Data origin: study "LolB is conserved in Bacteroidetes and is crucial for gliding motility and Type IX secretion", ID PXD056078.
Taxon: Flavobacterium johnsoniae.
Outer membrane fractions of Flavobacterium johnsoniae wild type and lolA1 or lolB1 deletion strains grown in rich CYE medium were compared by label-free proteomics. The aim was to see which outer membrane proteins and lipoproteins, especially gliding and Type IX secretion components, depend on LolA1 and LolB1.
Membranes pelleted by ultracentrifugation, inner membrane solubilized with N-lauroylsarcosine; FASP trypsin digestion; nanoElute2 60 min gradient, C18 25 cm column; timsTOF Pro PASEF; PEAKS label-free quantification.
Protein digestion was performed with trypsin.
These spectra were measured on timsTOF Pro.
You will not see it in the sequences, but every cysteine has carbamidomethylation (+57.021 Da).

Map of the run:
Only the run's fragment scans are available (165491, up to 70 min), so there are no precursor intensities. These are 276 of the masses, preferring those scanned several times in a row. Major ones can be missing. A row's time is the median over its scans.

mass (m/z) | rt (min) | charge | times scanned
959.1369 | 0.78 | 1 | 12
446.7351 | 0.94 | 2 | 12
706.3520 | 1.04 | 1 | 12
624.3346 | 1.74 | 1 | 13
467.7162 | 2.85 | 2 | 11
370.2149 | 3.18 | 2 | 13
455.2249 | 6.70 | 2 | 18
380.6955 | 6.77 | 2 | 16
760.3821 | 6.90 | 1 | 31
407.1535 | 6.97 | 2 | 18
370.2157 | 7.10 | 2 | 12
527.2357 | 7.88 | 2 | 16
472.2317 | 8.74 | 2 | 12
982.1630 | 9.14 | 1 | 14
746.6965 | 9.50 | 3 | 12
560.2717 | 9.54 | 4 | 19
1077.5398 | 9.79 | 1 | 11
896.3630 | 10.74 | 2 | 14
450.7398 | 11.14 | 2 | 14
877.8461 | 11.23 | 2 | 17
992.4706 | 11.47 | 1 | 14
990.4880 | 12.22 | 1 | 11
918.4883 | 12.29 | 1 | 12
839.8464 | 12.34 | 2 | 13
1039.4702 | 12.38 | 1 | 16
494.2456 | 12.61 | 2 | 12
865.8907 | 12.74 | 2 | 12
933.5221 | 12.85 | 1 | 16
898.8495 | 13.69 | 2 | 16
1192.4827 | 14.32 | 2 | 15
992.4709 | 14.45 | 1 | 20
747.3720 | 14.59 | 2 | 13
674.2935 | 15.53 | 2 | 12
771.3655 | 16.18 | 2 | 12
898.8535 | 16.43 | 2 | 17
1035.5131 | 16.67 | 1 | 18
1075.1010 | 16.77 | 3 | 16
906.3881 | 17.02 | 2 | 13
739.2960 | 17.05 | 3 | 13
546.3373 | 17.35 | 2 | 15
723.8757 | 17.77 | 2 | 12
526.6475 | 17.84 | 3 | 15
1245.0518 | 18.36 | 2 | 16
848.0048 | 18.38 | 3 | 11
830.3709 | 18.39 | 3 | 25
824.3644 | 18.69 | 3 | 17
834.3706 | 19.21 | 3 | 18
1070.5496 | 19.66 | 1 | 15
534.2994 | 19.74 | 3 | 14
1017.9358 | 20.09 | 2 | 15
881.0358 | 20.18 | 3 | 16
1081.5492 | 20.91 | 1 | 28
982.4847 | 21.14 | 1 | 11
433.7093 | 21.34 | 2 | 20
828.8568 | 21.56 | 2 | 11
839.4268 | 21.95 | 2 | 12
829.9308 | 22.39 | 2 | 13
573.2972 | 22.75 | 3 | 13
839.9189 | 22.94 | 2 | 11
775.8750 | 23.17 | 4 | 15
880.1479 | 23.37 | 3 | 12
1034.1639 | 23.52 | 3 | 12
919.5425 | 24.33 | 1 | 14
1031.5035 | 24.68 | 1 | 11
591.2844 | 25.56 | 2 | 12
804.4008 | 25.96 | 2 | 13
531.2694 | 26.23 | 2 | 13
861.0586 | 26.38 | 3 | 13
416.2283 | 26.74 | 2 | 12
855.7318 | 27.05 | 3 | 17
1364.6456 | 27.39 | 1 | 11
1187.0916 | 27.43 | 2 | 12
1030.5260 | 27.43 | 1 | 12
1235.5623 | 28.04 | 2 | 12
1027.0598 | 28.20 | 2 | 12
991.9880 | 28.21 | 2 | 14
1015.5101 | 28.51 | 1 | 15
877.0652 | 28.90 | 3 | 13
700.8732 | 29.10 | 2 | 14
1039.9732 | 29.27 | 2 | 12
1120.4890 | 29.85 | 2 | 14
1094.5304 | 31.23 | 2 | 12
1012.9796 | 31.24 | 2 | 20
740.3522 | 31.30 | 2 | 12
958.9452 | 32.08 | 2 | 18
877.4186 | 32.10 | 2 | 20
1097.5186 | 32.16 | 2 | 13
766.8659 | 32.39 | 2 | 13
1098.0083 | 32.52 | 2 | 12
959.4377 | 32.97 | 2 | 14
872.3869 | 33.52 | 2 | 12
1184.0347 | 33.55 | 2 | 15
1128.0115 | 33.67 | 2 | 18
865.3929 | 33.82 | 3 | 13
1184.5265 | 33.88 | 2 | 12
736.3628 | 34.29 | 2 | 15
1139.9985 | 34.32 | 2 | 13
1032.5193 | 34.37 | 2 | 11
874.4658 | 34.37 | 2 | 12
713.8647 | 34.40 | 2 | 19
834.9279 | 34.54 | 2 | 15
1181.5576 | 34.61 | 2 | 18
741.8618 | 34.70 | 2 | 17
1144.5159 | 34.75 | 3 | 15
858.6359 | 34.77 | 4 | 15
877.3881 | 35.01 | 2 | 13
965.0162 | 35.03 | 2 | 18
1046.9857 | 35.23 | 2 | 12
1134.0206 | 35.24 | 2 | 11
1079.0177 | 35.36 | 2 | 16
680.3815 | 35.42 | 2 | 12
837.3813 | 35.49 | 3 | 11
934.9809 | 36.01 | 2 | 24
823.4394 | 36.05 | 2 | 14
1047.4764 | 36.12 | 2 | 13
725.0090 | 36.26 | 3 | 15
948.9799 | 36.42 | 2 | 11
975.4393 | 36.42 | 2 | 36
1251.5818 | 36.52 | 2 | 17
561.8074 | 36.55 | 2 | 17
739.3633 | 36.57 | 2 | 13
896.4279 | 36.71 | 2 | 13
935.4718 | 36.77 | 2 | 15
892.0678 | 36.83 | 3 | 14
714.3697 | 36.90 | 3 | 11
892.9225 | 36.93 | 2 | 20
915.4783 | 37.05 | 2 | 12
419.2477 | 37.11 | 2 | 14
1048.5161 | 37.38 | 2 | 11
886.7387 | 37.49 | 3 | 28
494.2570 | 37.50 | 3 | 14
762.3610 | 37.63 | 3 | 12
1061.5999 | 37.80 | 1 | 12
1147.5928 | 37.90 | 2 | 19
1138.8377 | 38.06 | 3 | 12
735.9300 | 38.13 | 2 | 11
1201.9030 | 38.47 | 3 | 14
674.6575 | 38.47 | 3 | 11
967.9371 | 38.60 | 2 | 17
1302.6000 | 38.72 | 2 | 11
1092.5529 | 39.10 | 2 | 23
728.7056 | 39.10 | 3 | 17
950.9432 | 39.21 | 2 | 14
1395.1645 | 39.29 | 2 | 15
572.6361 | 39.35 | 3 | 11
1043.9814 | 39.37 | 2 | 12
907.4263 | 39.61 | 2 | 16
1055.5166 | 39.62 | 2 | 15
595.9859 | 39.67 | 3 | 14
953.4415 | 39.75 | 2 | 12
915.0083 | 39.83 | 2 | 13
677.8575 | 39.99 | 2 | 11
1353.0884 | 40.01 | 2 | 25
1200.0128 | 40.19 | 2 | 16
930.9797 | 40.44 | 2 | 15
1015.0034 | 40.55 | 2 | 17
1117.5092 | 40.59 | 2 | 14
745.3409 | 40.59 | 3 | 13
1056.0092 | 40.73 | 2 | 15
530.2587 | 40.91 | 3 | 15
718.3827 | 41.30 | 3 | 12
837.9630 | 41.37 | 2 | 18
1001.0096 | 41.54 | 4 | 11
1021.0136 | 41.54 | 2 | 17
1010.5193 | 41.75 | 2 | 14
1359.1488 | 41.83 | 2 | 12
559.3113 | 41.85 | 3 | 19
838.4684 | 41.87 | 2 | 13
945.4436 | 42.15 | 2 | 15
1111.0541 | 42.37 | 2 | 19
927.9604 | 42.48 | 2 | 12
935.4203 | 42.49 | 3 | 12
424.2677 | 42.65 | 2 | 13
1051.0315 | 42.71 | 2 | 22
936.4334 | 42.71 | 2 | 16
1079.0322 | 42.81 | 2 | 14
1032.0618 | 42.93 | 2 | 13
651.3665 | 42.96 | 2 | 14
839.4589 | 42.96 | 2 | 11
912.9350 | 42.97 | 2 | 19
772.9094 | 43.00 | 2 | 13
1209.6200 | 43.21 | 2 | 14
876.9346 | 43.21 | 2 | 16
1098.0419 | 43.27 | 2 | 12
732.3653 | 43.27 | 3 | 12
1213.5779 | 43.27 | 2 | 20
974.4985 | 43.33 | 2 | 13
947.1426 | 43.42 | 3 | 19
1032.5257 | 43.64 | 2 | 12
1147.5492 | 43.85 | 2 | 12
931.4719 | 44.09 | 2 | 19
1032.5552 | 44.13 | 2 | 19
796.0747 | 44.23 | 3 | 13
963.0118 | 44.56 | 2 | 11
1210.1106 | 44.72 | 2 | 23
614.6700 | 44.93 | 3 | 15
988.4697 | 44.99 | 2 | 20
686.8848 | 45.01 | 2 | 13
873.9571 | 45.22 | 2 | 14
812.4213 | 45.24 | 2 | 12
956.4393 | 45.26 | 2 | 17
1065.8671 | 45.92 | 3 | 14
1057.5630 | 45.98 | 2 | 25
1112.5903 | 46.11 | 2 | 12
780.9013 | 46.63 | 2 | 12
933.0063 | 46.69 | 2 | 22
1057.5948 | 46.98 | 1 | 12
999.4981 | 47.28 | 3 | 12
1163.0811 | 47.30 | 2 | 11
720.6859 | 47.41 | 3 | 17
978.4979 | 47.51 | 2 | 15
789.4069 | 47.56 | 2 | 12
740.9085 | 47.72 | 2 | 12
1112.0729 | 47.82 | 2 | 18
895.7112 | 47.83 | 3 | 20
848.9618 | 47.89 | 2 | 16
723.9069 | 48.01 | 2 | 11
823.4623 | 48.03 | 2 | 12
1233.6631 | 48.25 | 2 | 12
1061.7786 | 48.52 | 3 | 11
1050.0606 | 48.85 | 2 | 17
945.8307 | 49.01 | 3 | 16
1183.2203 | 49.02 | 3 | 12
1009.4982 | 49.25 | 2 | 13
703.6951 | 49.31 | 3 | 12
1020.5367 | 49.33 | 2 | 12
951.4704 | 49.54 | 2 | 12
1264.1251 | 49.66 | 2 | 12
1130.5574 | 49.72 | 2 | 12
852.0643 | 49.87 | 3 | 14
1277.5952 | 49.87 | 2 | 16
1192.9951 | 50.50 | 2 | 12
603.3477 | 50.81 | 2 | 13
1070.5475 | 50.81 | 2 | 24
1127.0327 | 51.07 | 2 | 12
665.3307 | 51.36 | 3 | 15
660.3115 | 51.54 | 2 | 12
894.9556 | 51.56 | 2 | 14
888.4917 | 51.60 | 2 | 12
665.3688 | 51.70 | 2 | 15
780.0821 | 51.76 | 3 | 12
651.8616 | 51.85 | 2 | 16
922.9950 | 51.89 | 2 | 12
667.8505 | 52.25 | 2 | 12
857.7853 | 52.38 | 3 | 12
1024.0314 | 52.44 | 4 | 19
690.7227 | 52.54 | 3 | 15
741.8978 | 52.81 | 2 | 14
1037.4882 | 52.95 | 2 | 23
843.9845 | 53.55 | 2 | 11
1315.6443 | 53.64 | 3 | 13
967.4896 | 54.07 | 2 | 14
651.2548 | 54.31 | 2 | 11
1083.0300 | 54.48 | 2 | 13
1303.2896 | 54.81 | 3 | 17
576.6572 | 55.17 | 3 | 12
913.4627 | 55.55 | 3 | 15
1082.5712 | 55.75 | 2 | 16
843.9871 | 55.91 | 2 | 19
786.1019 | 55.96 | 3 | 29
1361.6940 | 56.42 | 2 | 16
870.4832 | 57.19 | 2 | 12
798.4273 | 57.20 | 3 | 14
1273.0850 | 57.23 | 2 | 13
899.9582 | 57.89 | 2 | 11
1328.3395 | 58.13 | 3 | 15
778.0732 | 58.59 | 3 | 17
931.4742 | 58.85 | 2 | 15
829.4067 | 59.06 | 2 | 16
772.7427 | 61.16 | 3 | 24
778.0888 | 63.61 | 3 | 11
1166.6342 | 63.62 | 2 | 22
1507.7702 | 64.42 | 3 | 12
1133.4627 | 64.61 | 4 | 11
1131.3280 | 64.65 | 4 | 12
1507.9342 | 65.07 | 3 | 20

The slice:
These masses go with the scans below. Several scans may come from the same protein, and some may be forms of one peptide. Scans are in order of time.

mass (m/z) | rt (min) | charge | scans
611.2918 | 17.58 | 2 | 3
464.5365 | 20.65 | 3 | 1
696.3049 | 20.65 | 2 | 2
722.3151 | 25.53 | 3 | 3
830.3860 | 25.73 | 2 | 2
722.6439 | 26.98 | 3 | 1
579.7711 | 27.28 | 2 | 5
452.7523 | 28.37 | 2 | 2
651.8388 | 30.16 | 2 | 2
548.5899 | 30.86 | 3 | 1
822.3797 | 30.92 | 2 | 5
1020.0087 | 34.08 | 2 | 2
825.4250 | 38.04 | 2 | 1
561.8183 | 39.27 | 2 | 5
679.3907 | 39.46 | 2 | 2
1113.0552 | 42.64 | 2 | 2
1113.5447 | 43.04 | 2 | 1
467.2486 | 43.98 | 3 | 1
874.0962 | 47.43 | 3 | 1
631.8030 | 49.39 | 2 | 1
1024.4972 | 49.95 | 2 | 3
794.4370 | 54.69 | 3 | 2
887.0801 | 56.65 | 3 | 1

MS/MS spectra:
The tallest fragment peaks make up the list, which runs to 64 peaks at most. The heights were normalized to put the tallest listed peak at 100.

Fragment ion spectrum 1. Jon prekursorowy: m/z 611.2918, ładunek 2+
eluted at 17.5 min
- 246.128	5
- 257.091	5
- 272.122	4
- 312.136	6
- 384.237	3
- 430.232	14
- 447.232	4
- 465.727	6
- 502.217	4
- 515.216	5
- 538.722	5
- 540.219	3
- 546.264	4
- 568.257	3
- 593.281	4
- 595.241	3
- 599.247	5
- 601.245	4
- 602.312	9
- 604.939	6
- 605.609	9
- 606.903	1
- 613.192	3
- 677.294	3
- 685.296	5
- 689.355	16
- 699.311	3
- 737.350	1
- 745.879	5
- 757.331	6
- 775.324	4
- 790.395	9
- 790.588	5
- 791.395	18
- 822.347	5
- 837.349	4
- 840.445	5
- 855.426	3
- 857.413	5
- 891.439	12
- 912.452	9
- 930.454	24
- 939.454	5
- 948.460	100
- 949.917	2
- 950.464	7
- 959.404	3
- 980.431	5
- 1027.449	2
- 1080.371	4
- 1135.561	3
Explained peaks: 246.128 is a2 | 430.232 is y4 | 465.727 is y10-H2O^2 | 515.216 is b5-H2O | 602.312 is y6 | 689.355 is y7 | 790.395 is y8 | 891.439 is y9 | 930.454 is y10-H2O | 948.460 is y10
ID: SWGTTSTAPDAK (secure)

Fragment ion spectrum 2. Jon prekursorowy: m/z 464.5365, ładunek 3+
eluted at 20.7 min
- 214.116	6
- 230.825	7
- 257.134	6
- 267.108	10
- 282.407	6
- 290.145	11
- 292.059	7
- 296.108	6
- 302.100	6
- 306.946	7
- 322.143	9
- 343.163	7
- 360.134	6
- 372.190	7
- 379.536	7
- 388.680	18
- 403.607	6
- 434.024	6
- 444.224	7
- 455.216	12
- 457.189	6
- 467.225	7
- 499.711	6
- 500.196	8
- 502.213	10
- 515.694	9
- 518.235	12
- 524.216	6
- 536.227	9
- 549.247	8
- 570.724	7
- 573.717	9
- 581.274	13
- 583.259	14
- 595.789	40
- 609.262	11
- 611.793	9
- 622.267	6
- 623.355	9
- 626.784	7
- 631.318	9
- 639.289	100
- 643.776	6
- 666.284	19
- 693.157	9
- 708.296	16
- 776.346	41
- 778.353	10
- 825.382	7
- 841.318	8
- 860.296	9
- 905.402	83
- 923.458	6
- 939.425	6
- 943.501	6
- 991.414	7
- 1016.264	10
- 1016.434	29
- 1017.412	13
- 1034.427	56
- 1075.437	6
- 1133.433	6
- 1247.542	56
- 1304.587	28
Explained peaks: 267.108 is internal-EH | 290.145 is y2 | 343.163 is internal-GGVE | 388.680 is y5^2 | 622.267 is y4-NH3 | 639.289 is y4 | 643.776 is y11-H2O^2 | 776.346 is y5 | 905.402 is y6 | 1016.434 is y7-H2O | 1017.412 is y7-NH3 | 1034.427 is y7 | 1247.542 is y10 | 1304.587 is y11
ID: SGGGVEEHWYDR (secure)

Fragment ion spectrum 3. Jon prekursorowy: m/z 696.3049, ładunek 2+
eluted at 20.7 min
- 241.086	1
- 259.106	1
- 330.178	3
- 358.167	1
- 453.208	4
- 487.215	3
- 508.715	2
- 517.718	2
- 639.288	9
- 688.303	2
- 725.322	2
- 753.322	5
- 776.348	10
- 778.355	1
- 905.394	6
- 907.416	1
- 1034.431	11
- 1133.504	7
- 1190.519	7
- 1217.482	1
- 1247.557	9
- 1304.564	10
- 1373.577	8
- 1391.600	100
Same neutral mass as scan 2, in a different charge state and at about the same time. Shared peaks include that scan's y4, y5, y6, y7, y10 and y11.
Explained peaks: 259.106 is b4 | 330.178 is a5 | 358.167 is b5 | 453.208 is y3 | 487.215 is b6 | 508.715 is y7-H2O^2 | 517.718 is y7^2 | 639.288 is y4 | 725.322 is a8 | 753.322 is b8 | 776.348 is y5 | 905.394 is y6 | 1034.431 is y7 | 1133.504 is y8 | 1190.519 is y9 | 1217.482 is b11 | 1247.557 is y10 | 1304.564 is y11 | 1391.600 is p
ID: SGGGVEEHWYDR (secure)

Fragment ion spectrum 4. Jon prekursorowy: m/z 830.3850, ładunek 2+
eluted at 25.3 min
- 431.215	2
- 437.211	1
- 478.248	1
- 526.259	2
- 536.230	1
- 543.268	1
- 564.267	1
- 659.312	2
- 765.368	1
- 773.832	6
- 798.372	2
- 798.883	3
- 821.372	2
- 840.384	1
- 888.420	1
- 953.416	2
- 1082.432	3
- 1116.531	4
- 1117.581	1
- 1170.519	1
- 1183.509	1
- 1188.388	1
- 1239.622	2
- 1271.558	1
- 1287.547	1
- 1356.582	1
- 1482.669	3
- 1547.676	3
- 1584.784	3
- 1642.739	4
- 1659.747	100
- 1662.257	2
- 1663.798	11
Explained peaks: 564.267 is y5 | 773.832 is y13^2 | 798.372 is p-CH4SO^2 | 821.372 is b7 | 953.416 is y8 | 1082.432 is y9 | 1183.509 is b10
ID: IPYGFENM[+15.9949]QSSSQR (probable)

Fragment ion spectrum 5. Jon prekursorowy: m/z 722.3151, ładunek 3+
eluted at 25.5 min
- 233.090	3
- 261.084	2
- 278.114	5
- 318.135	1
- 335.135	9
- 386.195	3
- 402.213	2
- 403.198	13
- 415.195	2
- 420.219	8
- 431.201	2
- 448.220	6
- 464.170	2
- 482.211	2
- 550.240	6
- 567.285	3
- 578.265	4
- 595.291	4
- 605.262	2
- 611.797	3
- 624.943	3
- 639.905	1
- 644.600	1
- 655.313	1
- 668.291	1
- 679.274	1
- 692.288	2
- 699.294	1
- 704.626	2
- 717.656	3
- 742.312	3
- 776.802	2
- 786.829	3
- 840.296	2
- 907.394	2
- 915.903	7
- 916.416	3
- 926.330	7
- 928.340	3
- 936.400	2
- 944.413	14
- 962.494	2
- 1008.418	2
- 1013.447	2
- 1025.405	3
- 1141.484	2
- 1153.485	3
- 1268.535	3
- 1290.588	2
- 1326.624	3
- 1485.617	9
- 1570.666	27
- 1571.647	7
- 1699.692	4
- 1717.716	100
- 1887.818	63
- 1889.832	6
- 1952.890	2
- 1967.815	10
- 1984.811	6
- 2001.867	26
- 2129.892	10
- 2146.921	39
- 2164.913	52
Explained peaks: 261.084 is b2-NH3 | 278.114 is b2 | 335.135 is b3 | 448.220 is b4 | 578.265 is b5-NH3 | 595.291 is b5 | 611.797 is b11-NH3^2 | 655.313 is b12-NH3^2 | 679.274 is y5 | 742.312 is y12^2 | 907.394 is y15-NH3^2 | 915.903 is y15^2 | 926.330 is y7 | 944.413 is y16^2 | 1025.405 is y8 | 1153.485 is y9 | 1268.535 is y10 | 1326.624 is b12 | 1570.666 is y13 | 1699.692 is y14-H2O | 1717.716 is y14 | 1887.818 is y16 | 1984.811 is y17-NH3 | 2001.867 is y17
ID: YNGLFSTNDKVSCEQCDK (secure)

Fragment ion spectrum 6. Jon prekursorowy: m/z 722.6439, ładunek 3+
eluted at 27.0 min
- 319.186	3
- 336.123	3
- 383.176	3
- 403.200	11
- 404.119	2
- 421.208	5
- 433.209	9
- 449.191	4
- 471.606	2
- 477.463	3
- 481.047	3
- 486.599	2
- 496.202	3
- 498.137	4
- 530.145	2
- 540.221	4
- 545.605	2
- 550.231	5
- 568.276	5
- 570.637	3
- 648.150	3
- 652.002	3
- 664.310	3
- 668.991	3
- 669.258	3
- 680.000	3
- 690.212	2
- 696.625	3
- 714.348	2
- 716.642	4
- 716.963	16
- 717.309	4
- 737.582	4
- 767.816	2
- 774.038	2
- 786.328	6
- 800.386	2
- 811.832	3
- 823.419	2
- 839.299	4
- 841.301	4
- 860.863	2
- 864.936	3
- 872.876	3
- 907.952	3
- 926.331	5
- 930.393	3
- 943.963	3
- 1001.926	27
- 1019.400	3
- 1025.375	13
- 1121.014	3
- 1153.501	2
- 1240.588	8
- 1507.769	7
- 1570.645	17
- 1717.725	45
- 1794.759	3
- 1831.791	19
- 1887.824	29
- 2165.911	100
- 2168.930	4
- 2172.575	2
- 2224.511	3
Relative to scan 5, this peptide measures about 0.99 Da heavier. The peaks in common include scan 5's y7, y9, y13, y14 and y16. Moved by the same mass: scan 5's b3 to 336.123.
Explained peaks: 336.123 is b3 | 433.209 is internal-N[+0.9840]GLF | 550.231 is y4 | 664.310 is b12^2 | 716.642 is p-H2O^3 | 716.963 is p-NH3^3 | 839.299 is y6 | 872.876 is b15^2 | 926.331 is y7 | 1001.926 is y17^2 | 1153.501 is y9 | 1240.588 is b11 | 1570.645 is y13 | 1717.725 is y14 | 1887.824 is y16 | 2165.911 is p
ID: YN[+0.9840]GLFSTNDKVSCEQCDK (secure)

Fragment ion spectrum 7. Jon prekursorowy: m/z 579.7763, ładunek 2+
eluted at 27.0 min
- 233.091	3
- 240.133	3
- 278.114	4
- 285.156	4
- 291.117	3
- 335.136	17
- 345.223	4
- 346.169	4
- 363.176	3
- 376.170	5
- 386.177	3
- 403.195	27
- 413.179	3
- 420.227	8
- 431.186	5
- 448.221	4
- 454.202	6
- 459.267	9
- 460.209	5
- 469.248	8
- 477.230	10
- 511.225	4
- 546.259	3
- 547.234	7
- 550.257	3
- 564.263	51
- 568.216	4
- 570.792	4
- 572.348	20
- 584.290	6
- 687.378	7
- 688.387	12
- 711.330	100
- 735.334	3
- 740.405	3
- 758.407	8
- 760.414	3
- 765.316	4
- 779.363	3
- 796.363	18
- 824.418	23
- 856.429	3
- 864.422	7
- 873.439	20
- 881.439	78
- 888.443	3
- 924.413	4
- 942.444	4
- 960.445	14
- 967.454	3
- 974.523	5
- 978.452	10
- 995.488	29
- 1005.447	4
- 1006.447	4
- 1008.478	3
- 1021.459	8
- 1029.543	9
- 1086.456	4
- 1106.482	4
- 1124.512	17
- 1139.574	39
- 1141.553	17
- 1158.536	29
Against scan 5, the neutral mass is about 1006.39 Da lighter. Recurring here: that scan's b2, b3 and b4. Moved by the same mass: scan 5's y14 to 711.330 (y6 here), y16 to 881.439 (y8 here), y17 to 995.488 (y9 here).
Explained peaks: 278.114 is b2 | 335.136 is b3 | 420.227 is a4 | 448.221 is b4 | 460.209 is y4-NH3 | 477.230 is y4 | 546.259 is y5-H2O | 547.234 is y5-NH3 | 564.263 is y5 | 711.330 is y6 | 824.418 is y7 | 881.439 is y8 | 978.452 is y9-NH3 | 995.488 is y9
ID: YNGLFSTNDK (secure)
Likely co-fragmented peptide: QGVDADINGLR (2+), giving 285.156 is b3 | 345.223 is y3 | 459.267 is y4 | 687.378 is y6 | 873.439 is y8

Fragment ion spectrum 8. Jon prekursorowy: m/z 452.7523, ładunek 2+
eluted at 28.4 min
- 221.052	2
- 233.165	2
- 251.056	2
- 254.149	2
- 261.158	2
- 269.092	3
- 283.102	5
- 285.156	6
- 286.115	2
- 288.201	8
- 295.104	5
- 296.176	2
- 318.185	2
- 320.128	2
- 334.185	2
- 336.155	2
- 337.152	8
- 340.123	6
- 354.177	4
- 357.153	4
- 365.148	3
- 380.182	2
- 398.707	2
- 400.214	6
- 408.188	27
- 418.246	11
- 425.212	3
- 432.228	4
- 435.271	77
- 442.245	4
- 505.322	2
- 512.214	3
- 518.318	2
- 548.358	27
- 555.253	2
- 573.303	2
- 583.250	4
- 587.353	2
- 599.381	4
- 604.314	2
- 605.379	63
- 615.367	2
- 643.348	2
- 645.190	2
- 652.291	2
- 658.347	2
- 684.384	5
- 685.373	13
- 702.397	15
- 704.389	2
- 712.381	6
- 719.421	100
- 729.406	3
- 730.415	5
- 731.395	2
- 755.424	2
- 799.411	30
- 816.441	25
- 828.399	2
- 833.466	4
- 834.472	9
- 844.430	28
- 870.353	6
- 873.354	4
Explained peaks: 283.102 is b3-NH3 | 285.156 is internal-NGL | 286.115 is internal-NNG | 288.201 is y2 | 318.185 is internal-GLF | 340.123 is b4-NH3 | 357.153 is b4 | 418.246 is y3-NH3 | 432.228 is internal-NGLF | 435.271 is y3 | 548.358 is y4 | 605.379 is y5 | 702.397 is y6-NH3 | 712.381 is b7-H2O | 719.421 is y6 | 816.441 is y7-NH3 | 833.466 is y7
ID: ANNGLFIR (secure)

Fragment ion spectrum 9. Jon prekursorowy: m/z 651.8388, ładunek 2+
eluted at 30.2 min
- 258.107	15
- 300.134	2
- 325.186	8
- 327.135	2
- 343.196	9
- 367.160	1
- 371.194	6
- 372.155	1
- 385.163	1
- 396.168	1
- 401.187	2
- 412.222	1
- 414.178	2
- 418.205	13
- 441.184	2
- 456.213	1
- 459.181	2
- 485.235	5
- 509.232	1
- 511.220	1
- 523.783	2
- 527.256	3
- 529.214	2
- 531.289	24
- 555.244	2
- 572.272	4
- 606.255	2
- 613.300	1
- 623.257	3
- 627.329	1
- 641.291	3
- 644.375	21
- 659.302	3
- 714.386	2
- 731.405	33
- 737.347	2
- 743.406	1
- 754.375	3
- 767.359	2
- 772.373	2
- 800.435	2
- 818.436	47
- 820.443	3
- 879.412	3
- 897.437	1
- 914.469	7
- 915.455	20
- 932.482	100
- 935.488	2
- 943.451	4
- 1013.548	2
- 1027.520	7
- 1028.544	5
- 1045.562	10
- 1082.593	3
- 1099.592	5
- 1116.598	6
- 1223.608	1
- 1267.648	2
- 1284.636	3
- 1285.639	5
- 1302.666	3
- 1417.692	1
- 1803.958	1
Explained peaks: 258.107 is b3 | 343.196 is a4 | 371.194 is b4 | 418.205 is y3 | 485.235 is b5 | 531.289 is y4 | 555.244 is b6-NH3 | 572.272 is b6 | 641.291 is b7-H2O | 644.375 is y5 | 659.302 is b7 | 714.386 is y6-NH3 | 731.405 is y6 | 754.375 is b8-H2O | 772.373 is b8 | 800.435 is y7-H2O | 818.436 is y7 | 914.469 is y8-H2O | 915.455 is y8-NH3 | 932.482 is y8 | 1028.544 is y9-NH3 | 1045.562 is y9 | 1099.592 is y10-NH3 | 1116.598 is y10 | 1302.666 is p
ID: ADAINSSILNER (secure)

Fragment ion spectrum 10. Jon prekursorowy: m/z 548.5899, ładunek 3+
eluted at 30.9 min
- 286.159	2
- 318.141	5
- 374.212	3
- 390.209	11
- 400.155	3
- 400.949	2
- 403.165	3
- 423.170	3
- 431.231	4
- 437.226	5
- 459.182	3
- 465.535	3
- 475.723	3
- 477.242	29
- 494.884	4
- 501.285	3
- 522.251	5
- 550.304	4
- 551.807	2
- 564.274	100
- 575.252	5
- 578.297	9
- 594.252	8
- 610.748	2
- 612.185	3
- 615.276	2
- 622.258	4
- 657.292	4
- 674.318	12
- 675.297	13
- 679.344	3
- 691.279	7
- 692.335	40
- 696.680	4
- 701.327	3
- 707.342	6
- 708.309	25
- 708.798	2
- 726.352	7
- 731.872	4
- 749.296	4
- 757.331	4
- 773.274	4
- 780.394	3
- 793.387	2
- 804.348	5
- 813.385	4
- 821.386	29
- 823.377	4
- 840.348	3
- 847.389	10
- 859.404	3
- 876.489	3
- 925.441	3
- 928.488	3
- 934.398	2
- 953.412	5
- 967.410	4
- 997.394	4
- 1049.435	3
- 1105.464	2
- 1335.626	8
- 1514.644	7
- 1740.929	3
Explained peaks: 374.212 is b3 | 390.209 is y3 | 431.231 is b4 | 477.242 is y4 | 550.304 is a5 | 564.274 is y5 | 578.297 is b5 | 674.318 is y6-H2O | 679.344 is a6 | 692.335 is y6 | 707.342 is b6 | 708.309 is y12-H2O^2 | 708.798 is y12-NH3^2 | 757.331 is y13-NH3^2 | 793.387 is a7 | 804.348 is b7-NH3 | 821.386 is b7 | 823.377 is y7 | 1049.435 is y9-NH3
ID: IPYGFENMQSSSQR (secure)

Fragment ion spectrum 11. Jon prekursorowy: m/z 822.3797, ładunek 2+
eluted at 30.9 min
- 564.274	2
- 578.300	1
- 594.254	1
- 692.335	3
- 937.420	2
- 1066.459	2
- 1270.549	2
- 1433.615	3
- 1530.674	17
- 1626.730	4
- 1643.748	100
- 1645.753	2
Same neutral mass as scan 10, in a different charge state and at about the same time. The peaks in common include that scan's b5, y5 and y6.
Explained peaks: 564.274 is y5 | 578.300 is b5 | 594.254 is internal-PYGFE | 692.335 is y6 | 937.420 is y8 | 1066.459 is y9 | 1270.549 is y11 | 1433.615 is y12 | 1530.674 is y13 | 1643.748 is p
ID: IPYGFENMQSSSQR (secure)

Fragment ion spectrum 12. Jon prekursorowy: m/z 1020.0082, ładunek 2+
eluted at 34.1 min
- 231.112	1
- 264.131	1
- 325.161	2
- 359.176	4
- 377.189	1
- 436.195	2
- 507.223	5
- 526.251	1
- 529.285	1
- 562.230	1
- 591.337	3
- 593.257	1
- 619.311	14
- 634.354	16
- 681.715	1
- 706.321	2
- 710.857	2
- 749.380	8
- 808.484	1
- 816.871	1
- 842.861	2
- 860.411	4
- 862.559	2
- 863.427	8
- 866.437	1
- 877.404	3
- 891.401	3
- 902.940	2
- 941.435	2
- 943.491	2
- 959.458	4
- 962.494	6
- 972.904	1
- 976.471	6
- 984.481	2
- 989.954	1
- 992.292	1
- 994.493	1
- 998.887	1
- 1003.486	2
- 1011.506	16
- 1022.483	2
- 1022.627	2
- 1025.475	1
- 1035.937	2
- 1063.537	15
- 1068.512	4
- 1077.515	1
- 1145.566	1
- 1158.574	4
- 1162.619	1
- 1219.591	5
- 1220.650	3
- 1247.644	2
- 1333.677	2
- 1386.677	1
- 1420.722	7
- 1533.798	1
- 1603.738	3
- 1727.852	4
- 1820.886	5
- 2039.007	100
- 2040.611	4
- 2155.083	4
Explained peaks: 359.176 is b4-H2O | 377.189 is b4 | 619.311 is b6 | 634.354 is y5 | 710.857 is y13^2 | 749.380 is y6 | 863.427 is y7 | 877.404 is b9 | 959.458 is b10-NH3 | 962.494 is y8 | 976.471 is b10 | 984.481 is y18^2 | 1011.506 is p-NH3^2 | 1063.537 is y9 | 1077.515 is b11 | 1145.566 is y10-NH3 | 1158.574 is b12-H2O | 1162.619 is y10 | 1333.677 is y12 | 1420.722 is y13 | 1533.798 is y14 | 1820.886 is y17 | 2039.007 is p
ID: AFTGEISNGVTVNDPQYVK (secure)

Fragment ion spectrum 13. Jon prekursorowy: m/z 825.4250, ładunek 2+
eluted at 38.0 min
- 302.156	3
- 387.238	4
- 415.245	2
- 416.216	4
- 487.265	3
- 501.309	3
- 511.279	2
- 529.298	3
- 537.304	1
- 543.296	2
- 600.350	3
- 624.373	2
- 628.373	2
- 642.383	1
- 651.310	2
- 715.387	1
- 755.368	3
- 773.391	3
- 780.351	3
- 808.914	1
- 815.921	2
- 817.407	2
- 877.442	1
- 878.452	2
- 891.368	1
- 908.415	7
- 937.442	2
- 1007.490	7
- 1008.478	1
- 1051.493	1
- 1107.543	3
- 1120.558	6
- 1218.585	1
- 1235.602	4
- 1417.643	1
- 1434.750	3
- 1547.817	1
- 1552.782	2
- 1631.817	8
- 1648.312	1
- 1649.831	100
Explained peaks: 487.265 is y5 | 543.296 is b5 | 600.350 is y6 | 755.368 is b7-H2O | 773.391 is b7 | 877.442 is y8 | 1107.543 is y10 | 1218.585 is y11-NH3 | 1235.602 is y11 | 1552.782 is y14 | 1649.831 is p
ID: PFGIQTEYNIGTGPR (probable)

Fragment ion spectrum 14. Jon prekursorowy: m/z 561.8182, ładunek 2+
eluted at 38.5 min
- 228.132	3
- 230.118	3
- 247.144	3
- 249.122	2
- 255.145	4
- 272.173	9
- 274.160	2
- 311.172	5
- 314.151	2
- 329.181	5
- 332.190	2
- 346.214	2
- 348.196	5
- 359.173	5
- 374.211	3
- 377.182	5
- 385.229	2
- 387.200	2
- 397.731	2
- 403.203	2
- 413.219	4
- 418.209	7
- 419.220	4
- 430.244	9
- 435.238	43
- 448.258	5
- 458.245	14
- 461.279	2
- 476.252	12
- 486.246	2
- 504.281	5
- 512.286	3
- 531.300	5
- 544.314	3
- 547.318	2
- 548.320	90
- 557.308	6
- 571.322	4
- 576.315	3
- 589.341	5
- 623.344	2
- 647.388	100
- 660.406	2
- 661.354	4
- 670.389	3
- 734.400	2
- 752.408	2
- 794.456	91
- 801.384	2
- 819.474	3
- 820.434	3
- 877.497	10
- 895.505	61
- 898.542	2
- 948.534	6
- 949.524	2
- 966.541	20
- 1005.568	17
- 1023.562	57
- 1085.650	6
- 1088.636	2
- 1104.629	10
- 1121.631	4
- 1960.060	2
Explained peaks: 228.132 is b3 | 247.144 is internal-FV | 249.122 is internal-TF | 255.145 is y2-NH3 | 272.173 is y2 | 311.172 is b4-H2O | 329.181 is b4 | 374.211 is internal-LYP | 377.182 is internal-GATF | 397.731 is y6^2 | 418.209 is y3-NH3 | 435.238 is y3 | 448.258 is y7^2 | 458.245 is b5-H2O | 461.279 is internal-TFVL | 476.252 is b5 | 512.286 is y9^2 | 531.300 is y4-NH3 | 548.320 is y4 | 557.308 is b6-H2O | 647.388 is y5 | 670.389 is b7-H2O | 794.456 is y6 | 877.497 is y7-H2O | 895.505 is y7 | 949.524 is y8-NH3 | 966.541 is y8 | 1023.562 is y9
ID: VGATFVLYPR (secure)

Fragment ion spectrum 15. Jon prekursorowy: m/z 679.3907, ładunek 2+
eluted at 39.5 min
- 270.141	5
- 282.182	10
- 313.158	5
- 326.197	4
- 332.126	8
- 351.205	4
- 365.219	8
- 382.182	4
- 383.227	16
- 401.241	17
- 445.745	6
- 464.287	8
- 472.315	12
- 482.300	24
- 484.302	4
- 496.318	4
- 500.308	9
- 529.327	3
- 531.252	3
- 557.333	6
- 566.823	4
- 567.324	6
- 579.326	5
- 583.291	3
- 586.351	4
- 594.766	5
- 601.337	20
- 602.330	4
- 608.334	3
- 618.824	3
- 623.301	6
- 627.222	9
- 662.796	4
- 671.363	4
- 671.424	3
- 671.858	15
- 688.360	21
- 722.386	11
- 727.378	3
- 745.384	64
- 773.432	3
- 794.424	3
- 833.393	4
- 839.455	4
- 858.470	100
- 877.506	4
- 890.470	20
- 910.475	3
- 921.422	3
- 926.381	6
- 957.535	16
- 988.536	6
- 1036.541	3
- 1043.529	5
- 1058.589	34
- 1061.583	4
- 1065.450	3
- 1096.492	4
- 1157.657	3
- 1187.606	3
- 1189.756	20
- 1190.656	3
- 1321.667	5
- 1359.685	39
Explained peaks: 282.182 is b3-H2O | 383.227 is b4-H2O | 401.241 is b4 | 472.315 is a5 | 482.300 is b5-H2O | 500.308 is b5 | 579.326 is y11^2 | 601.337 is y5 | 688.360 is y6 | 727.378 is y7-H2O | 745.384 is y7 | 858.470 is y8 | 957.535 is y9 | 1058.589 is y10 | 1157.657 is y11
ID: LSVTVIGSPITDR (secure)

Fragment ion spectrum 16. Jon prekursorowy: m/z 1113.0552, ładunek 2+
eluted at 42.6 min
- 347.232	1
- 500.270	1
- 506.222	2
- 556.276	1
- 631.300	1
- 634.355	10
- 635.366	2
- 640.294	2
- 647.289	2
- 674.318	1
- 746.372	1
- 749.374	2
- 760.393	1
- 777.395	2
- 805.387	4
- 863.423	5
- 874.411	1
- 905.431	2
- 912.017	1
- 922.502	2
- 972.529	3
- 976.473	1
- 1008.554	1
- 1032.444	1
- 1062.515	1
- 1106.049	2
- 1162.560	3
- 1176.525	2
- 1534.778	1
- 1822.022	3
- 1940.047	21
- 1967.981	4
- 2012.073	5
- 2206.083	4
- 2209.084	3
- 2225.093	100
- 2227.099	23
Compared with scan 12, the neutral mass is about 186.09 Da heavier. Recurring here: scan 12's y5, y6 and y7. Shifted by that mass: that scan's b6 to 805.387 (b7 here), b10 to 1162.560 (b11 here).
Explained peaks: 634.355 is y5 | 749.374 is y6 | 777.395 is a7 | 805.387 is b7 | 863.423 is y7 | 874.411 is b8-H2O | 1162.560 is b11 | 1967.981 is y18 | 2225.093 is p
ID: WAFTGEISNGVTVNDPQYVK (probable)

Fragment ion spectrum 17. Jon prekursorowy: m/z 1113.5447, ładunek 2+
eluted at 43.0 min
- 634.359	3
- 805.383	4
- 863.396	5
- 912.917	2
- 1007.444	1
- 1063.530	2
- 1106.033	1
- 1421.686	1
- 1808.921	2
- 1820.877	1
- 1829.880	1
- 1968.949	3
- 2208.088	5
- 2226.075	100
Relative to scan 16, this peptide measures about 0.98 Da heavier. The peaks in common include that scan's b7 and y5. Moved by the same mass: that scan's y18 to 1968.949.
Explained peaks: 634.359 is y5 | 805.383 is b7 | 1007.444 is b9 | 1063.530 is y9 | 1421.686 is y13 | 1968.949 is y18 | 2226.075 is p
ID: WAFTGEISN[+0.9840]GVTVNDPQYVK (probable)

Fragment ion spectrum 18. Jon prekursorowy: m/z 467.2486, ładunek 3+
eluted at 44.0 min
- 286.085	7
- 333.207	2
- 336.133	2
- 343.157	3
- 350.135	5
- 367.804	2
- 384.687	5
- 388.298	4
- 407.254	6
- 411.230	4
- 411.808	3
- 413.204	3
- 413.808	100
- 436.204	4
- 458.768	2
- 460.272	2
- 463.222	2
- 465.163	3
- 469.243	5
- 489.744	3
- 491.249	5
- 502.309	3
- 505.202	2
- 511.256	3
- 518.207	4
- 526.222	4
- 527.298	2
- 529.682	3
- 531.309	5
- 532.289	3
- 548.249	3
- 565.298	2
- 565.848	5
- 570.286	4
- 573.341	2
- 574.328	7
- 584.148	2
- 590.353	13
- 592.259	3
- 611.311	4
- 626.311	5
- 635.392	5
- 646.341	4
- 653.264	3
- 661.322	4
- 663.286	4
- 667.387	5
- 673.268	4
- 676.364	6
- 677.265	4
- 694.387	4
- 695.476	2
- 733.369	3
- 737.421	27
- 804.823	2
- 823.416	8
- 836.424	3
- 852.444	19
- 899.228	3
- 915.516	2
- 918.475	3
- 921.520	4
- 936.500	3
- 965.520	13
Explained peaks: 336.133 is b3 | 350.135 is internal-DFS | 388.298 is y3 | 463.222 is internal-IDFS | 465.163 is internal-DFSD | 590.353 is y5 | 737.421 is y6 | 852.444 is y7 | 965.520 is y8
ID: FGMVIDFSDLKK (secure)

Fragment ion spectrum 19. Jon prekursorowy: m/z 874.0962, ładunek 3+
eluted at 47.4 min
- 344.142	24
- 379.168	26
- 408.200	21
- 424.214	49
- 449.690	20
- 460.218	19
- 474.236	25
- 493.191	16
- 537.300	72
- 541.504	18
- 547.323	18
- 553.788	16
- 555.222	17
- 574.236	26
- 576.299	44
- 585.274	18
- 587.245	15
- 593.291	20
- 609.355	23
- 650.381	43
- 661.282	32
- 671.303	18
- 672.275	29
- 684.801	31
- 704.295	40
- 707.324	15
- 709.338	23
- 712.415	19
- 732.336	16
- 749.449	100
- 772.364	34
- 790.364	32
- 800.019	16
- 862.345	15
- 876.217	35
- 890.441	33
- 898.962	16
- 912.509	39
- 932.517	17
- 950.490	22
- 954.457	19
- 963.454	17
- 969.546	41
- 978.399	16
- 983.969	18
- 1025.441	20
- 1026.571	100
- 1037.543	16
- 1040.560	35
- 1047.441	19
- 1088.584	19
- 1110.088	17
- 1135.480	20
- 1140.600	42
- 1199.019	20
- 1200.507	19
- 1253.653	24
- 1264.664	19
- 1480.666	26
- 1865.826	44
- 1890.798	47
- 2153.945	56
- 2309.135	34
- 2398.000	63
Explained peaks: 344.142 is internal-VDE | 379.168 is b3 | 424.214 is y3 | 474.236 is b4-H2O | 537.300 is y4 | 593.291 is b5 | 650.381 is y5 | 707.324 is b6 | 749.449 is y6 | 790.364 is b7-H2O | 912.509 is y7 | 969.546 is y8 | 1026.571 is y9 | 1140.600 is y10 | 1480.666 is b13
ID: YNTLTNTVDETDLNGGYVLLNYK (secure)

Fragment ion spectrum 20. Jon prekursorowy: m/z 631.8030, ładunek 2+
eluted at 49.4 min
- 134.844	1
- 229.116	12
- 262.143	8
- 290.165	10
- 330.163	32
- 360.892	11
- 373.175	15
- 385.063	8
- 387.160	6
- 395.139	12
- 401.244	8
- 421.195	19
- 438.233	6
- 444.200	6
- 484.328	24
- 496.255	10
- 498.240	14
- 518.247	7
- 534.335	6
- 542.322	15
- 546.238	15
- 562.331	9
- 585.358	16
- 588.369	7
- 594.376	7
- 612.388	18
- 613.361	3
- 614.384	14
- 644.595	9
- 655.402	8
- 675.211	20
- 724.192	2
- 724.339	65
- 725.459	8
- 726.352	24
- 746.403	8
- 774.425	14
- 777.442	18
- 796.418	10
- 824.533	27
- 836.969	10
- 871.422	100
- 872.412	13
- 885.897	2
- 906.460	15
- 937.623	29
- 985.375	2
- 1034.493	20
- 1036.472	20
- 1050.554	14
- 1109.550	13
Explained peaks: 229.116 is b2 | 262.143 is y2 | 724.339 is y6 | 871.422 is y7 | 1034.493 is y8
ID: DLYFDLSFDK (probable)

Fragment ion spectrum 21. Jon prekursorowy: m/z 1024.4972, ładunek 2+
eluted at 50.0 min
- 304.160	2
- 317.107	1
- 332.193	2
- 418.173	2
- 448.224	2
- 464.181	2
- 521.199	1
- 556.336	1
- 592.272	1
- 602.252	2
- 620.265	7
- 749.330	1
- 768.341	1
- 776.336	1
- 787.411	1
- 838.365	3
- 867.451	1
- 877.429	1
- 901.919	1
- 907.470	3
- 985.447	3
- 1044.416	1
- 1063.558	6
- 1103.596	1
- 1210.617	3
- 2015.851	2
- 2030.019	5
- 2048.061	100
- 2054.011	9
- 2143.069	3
Explained peaks: 317.107 is b4 | 332.193 is y3 | 464.181 is b5 | 521.199 is b6 | 592.272 is a7 | 602.252 is b7-H2O | 620.265 is b7 | 749.330 is b8-H2O | 838.365 is b9 | 907.470 is y8 | 985.447 is b10 | 1063.558 is y10 | 1210.617 is y11
ID: GSGDFGVFAFGVYNGQIANK (probable)

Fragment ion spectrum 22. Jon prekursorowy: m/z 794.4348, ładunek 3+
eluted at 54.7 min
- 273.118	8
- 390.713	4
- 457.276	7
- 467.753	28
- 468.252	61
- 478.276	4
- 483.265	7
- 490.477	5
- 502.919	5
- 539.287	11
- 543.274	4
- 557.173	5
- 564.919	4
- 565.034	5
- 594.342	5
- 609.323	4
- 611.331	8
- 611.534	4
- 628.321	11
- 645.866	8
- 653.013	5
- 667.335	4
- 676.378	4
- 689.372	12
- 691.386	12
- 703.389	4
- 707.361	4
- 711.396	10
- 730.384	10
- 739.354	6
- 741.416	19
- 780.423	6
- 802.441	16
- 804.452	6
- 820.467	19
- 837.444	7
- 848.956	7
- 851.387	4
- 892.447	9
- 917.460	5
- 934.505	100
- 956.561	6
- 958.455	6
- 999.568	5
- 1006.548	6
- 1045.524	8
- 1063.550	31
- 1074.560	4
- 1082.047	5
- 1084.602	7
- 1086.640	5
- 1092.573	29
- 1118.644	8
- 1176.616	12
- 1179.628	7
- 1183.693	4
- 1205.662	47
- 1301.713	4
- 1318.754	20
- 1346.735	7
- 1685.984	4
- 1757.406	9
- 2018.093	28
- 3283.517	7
Explained peaks: 273.118 is internal-GSQ | 390.713 is y7^2 | 467.753 is y9^2 | 468.252 is y4 | 539.287 is y5 | 667.335 is y6 | 689.372 is b6-H2O | 780.423 is y7 | 802.441 is b7-H2O | 820.467 is b7 | 837.444 is y8 | 917.460 is y9-NH3 | 934.505 is y9 | 1045.524 is y10-H2O | 1063.550 is y10 | 1074.560 is b10-H2O | 1092.573 is b10 | 1176.616 is y11 | 1205.662 is b11 | 1301.713 is b12-NH3 | 1318.754 is b12 | 2018.093 is y19
ID: VTYPFVIGSQIIEPGIQAYTGK (secure)

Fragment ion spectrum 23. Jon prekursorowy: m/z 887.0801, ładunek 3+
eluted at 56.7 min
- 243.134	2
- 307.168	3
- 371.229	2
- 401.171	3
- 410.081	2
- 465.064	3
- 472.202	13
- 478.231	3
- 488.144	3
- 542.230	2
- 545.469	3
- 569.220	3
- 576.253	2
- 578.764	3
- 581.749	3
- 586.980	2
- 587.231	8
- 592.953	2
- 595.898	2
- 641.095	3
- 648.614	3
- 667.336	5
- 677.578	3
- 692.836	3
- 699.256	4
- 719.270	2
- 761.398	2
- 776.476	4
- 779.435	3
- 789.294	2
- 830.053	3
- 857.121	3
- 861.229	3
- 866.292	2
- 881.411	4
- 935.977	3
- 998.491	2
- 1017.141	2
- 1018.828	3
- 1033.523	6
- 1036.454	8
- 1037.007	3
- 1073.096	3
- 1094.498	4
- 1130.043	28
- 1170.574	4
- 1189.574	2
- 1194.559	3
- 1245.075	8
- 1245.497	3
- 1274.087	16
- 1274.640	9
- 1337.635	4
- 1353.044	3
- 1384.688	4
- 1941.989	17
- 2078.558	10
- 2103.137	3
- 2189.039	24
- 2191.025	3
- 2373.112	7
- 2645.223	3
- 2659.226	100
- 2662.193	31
Explained peaks: no ion series assigned
ID: unidentified

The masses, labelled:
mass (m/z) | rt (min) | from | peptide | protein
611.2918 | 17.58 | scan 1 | SWGTTSTAPDAK | Phosphate-selective porin O and P (A0A1M7EWZ4)
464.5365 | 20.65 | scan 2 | SGGGVEEHWYDR | Phosphate-selective porin O and P (A0A1M7EWZ4)
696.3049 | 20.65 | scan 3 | SGGGVEEHWYDR | Phosphate-selective porin O and P (A0A1M7EWZ4)
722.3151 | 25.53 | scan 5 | YNGLFSTNDKVSCEQCDK | Phosphate-selective porin O and P (A0A1M7EWZ4)
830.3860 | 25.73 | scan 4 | IPYGFENM[+15.9949]QSSSQR | Phosphate-selective porin O and P (A0A1M7EWZ4)
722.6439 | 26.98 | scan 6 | YN[+0.9840]GLFSTNDKVSCEQCDK | Phosphate-selective porin O and P (A0A1M7EWZ4)
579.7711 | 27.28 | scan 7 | YNGLFSTNDK | Phosphate-selective porin O and P (A0A1M7EWZ4)
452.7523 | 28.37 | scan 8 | ANNGLFIR | Phosphate-selective porin O and P (A0A1M7EWZ4)
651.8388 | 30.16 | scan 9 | ADAINSSILNER | Phosphate-selective porin O and P (A0A1M7EWZ4)
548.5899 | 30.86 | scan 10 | IPYGFENMQSSSQR | Phosphate-selective porin O and P (A0A1M7EWZ4)
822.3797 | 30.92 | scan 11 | IPYGFENMQSSSQR | Phosphate-selective porin O and P (A0A1M7EWZ4)
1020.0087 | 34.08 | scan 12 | AFTGEISNGVTVNDPQYVK | Phosphate-selective porin O and P (A0A1M7EWZ4)
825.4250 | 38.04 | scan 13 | PFGIQTEYNIGTGPR | Phosphate-selective porin O and P (A0A1M7EWZ4)
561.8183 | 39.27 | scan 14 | VGATFVLYPR | Phosphate-selective porin O and P (A0A1M7EWZ4)
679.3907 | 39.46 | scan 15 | LSVTVIGSPITDR | 6-carboxy-5,6,7,8-tetrahydropterin synthase (A0A1J7BXU4)
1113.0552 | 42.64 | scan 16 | WAFTGEISNGVTVNDPQYVK | Phosphate-selective porin O and P (A0A1M7EWZ4)
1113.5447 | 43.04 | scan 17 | WAFTGEISN[+0.9840]GVTVNDPQYVK | Phosphate-selective porin O and P (A0A1M7EWZ4)
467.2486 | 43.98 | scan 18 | FGMVIDFSDLKK | 6-carboxy-5,6,7,8-tetrahydropterin synthase (A0A1J7BXU4)
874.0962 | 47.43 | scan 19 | YNTLTNTVDETDLNGGYVLLNYK | Phosphate-selective porin O and P (A0A1M7EWZ4)
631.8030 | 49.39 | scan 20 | DLYFDLSFDK | Phosphate-selective porin O and P (A0A1M7EWZ4)
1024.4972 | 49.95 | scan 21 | GSGDFGVFAFGVYNGQIANK | Phosphate-selective porin O and P (A0A1M7EWZ4)
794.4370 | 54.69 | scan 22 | VTYPFVIGSQIIEPGIQAYTGK | Phosphate-selective porin O and P (A0A1M7EWZ4)
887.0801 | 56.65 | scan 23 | unknown | -

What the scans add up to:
- Scans 1, 2, 3, 4, 5, 6, 7, 8, 9, 10, 11, 12, 13, 14, 16, 17, 19, 20, 21 and 22: 15 peptides of Phosphate-selective porin O and P (SAMN05444388_11164, A0A1M7EWZ4). These scans cover residues 48-59, 70-107, 145-154, 167-180, 186-197, 224-243, 256-297 and 301-348 of its 431 residues.
- Scans 15 and 18: 2 peptides of 6-carboxy-5,6,7,8-tetrahydropterin synthase (BKM63_04330, A0A1J7BXU4). These scans cover residues 35-47 and 52-63 of its 150 residues.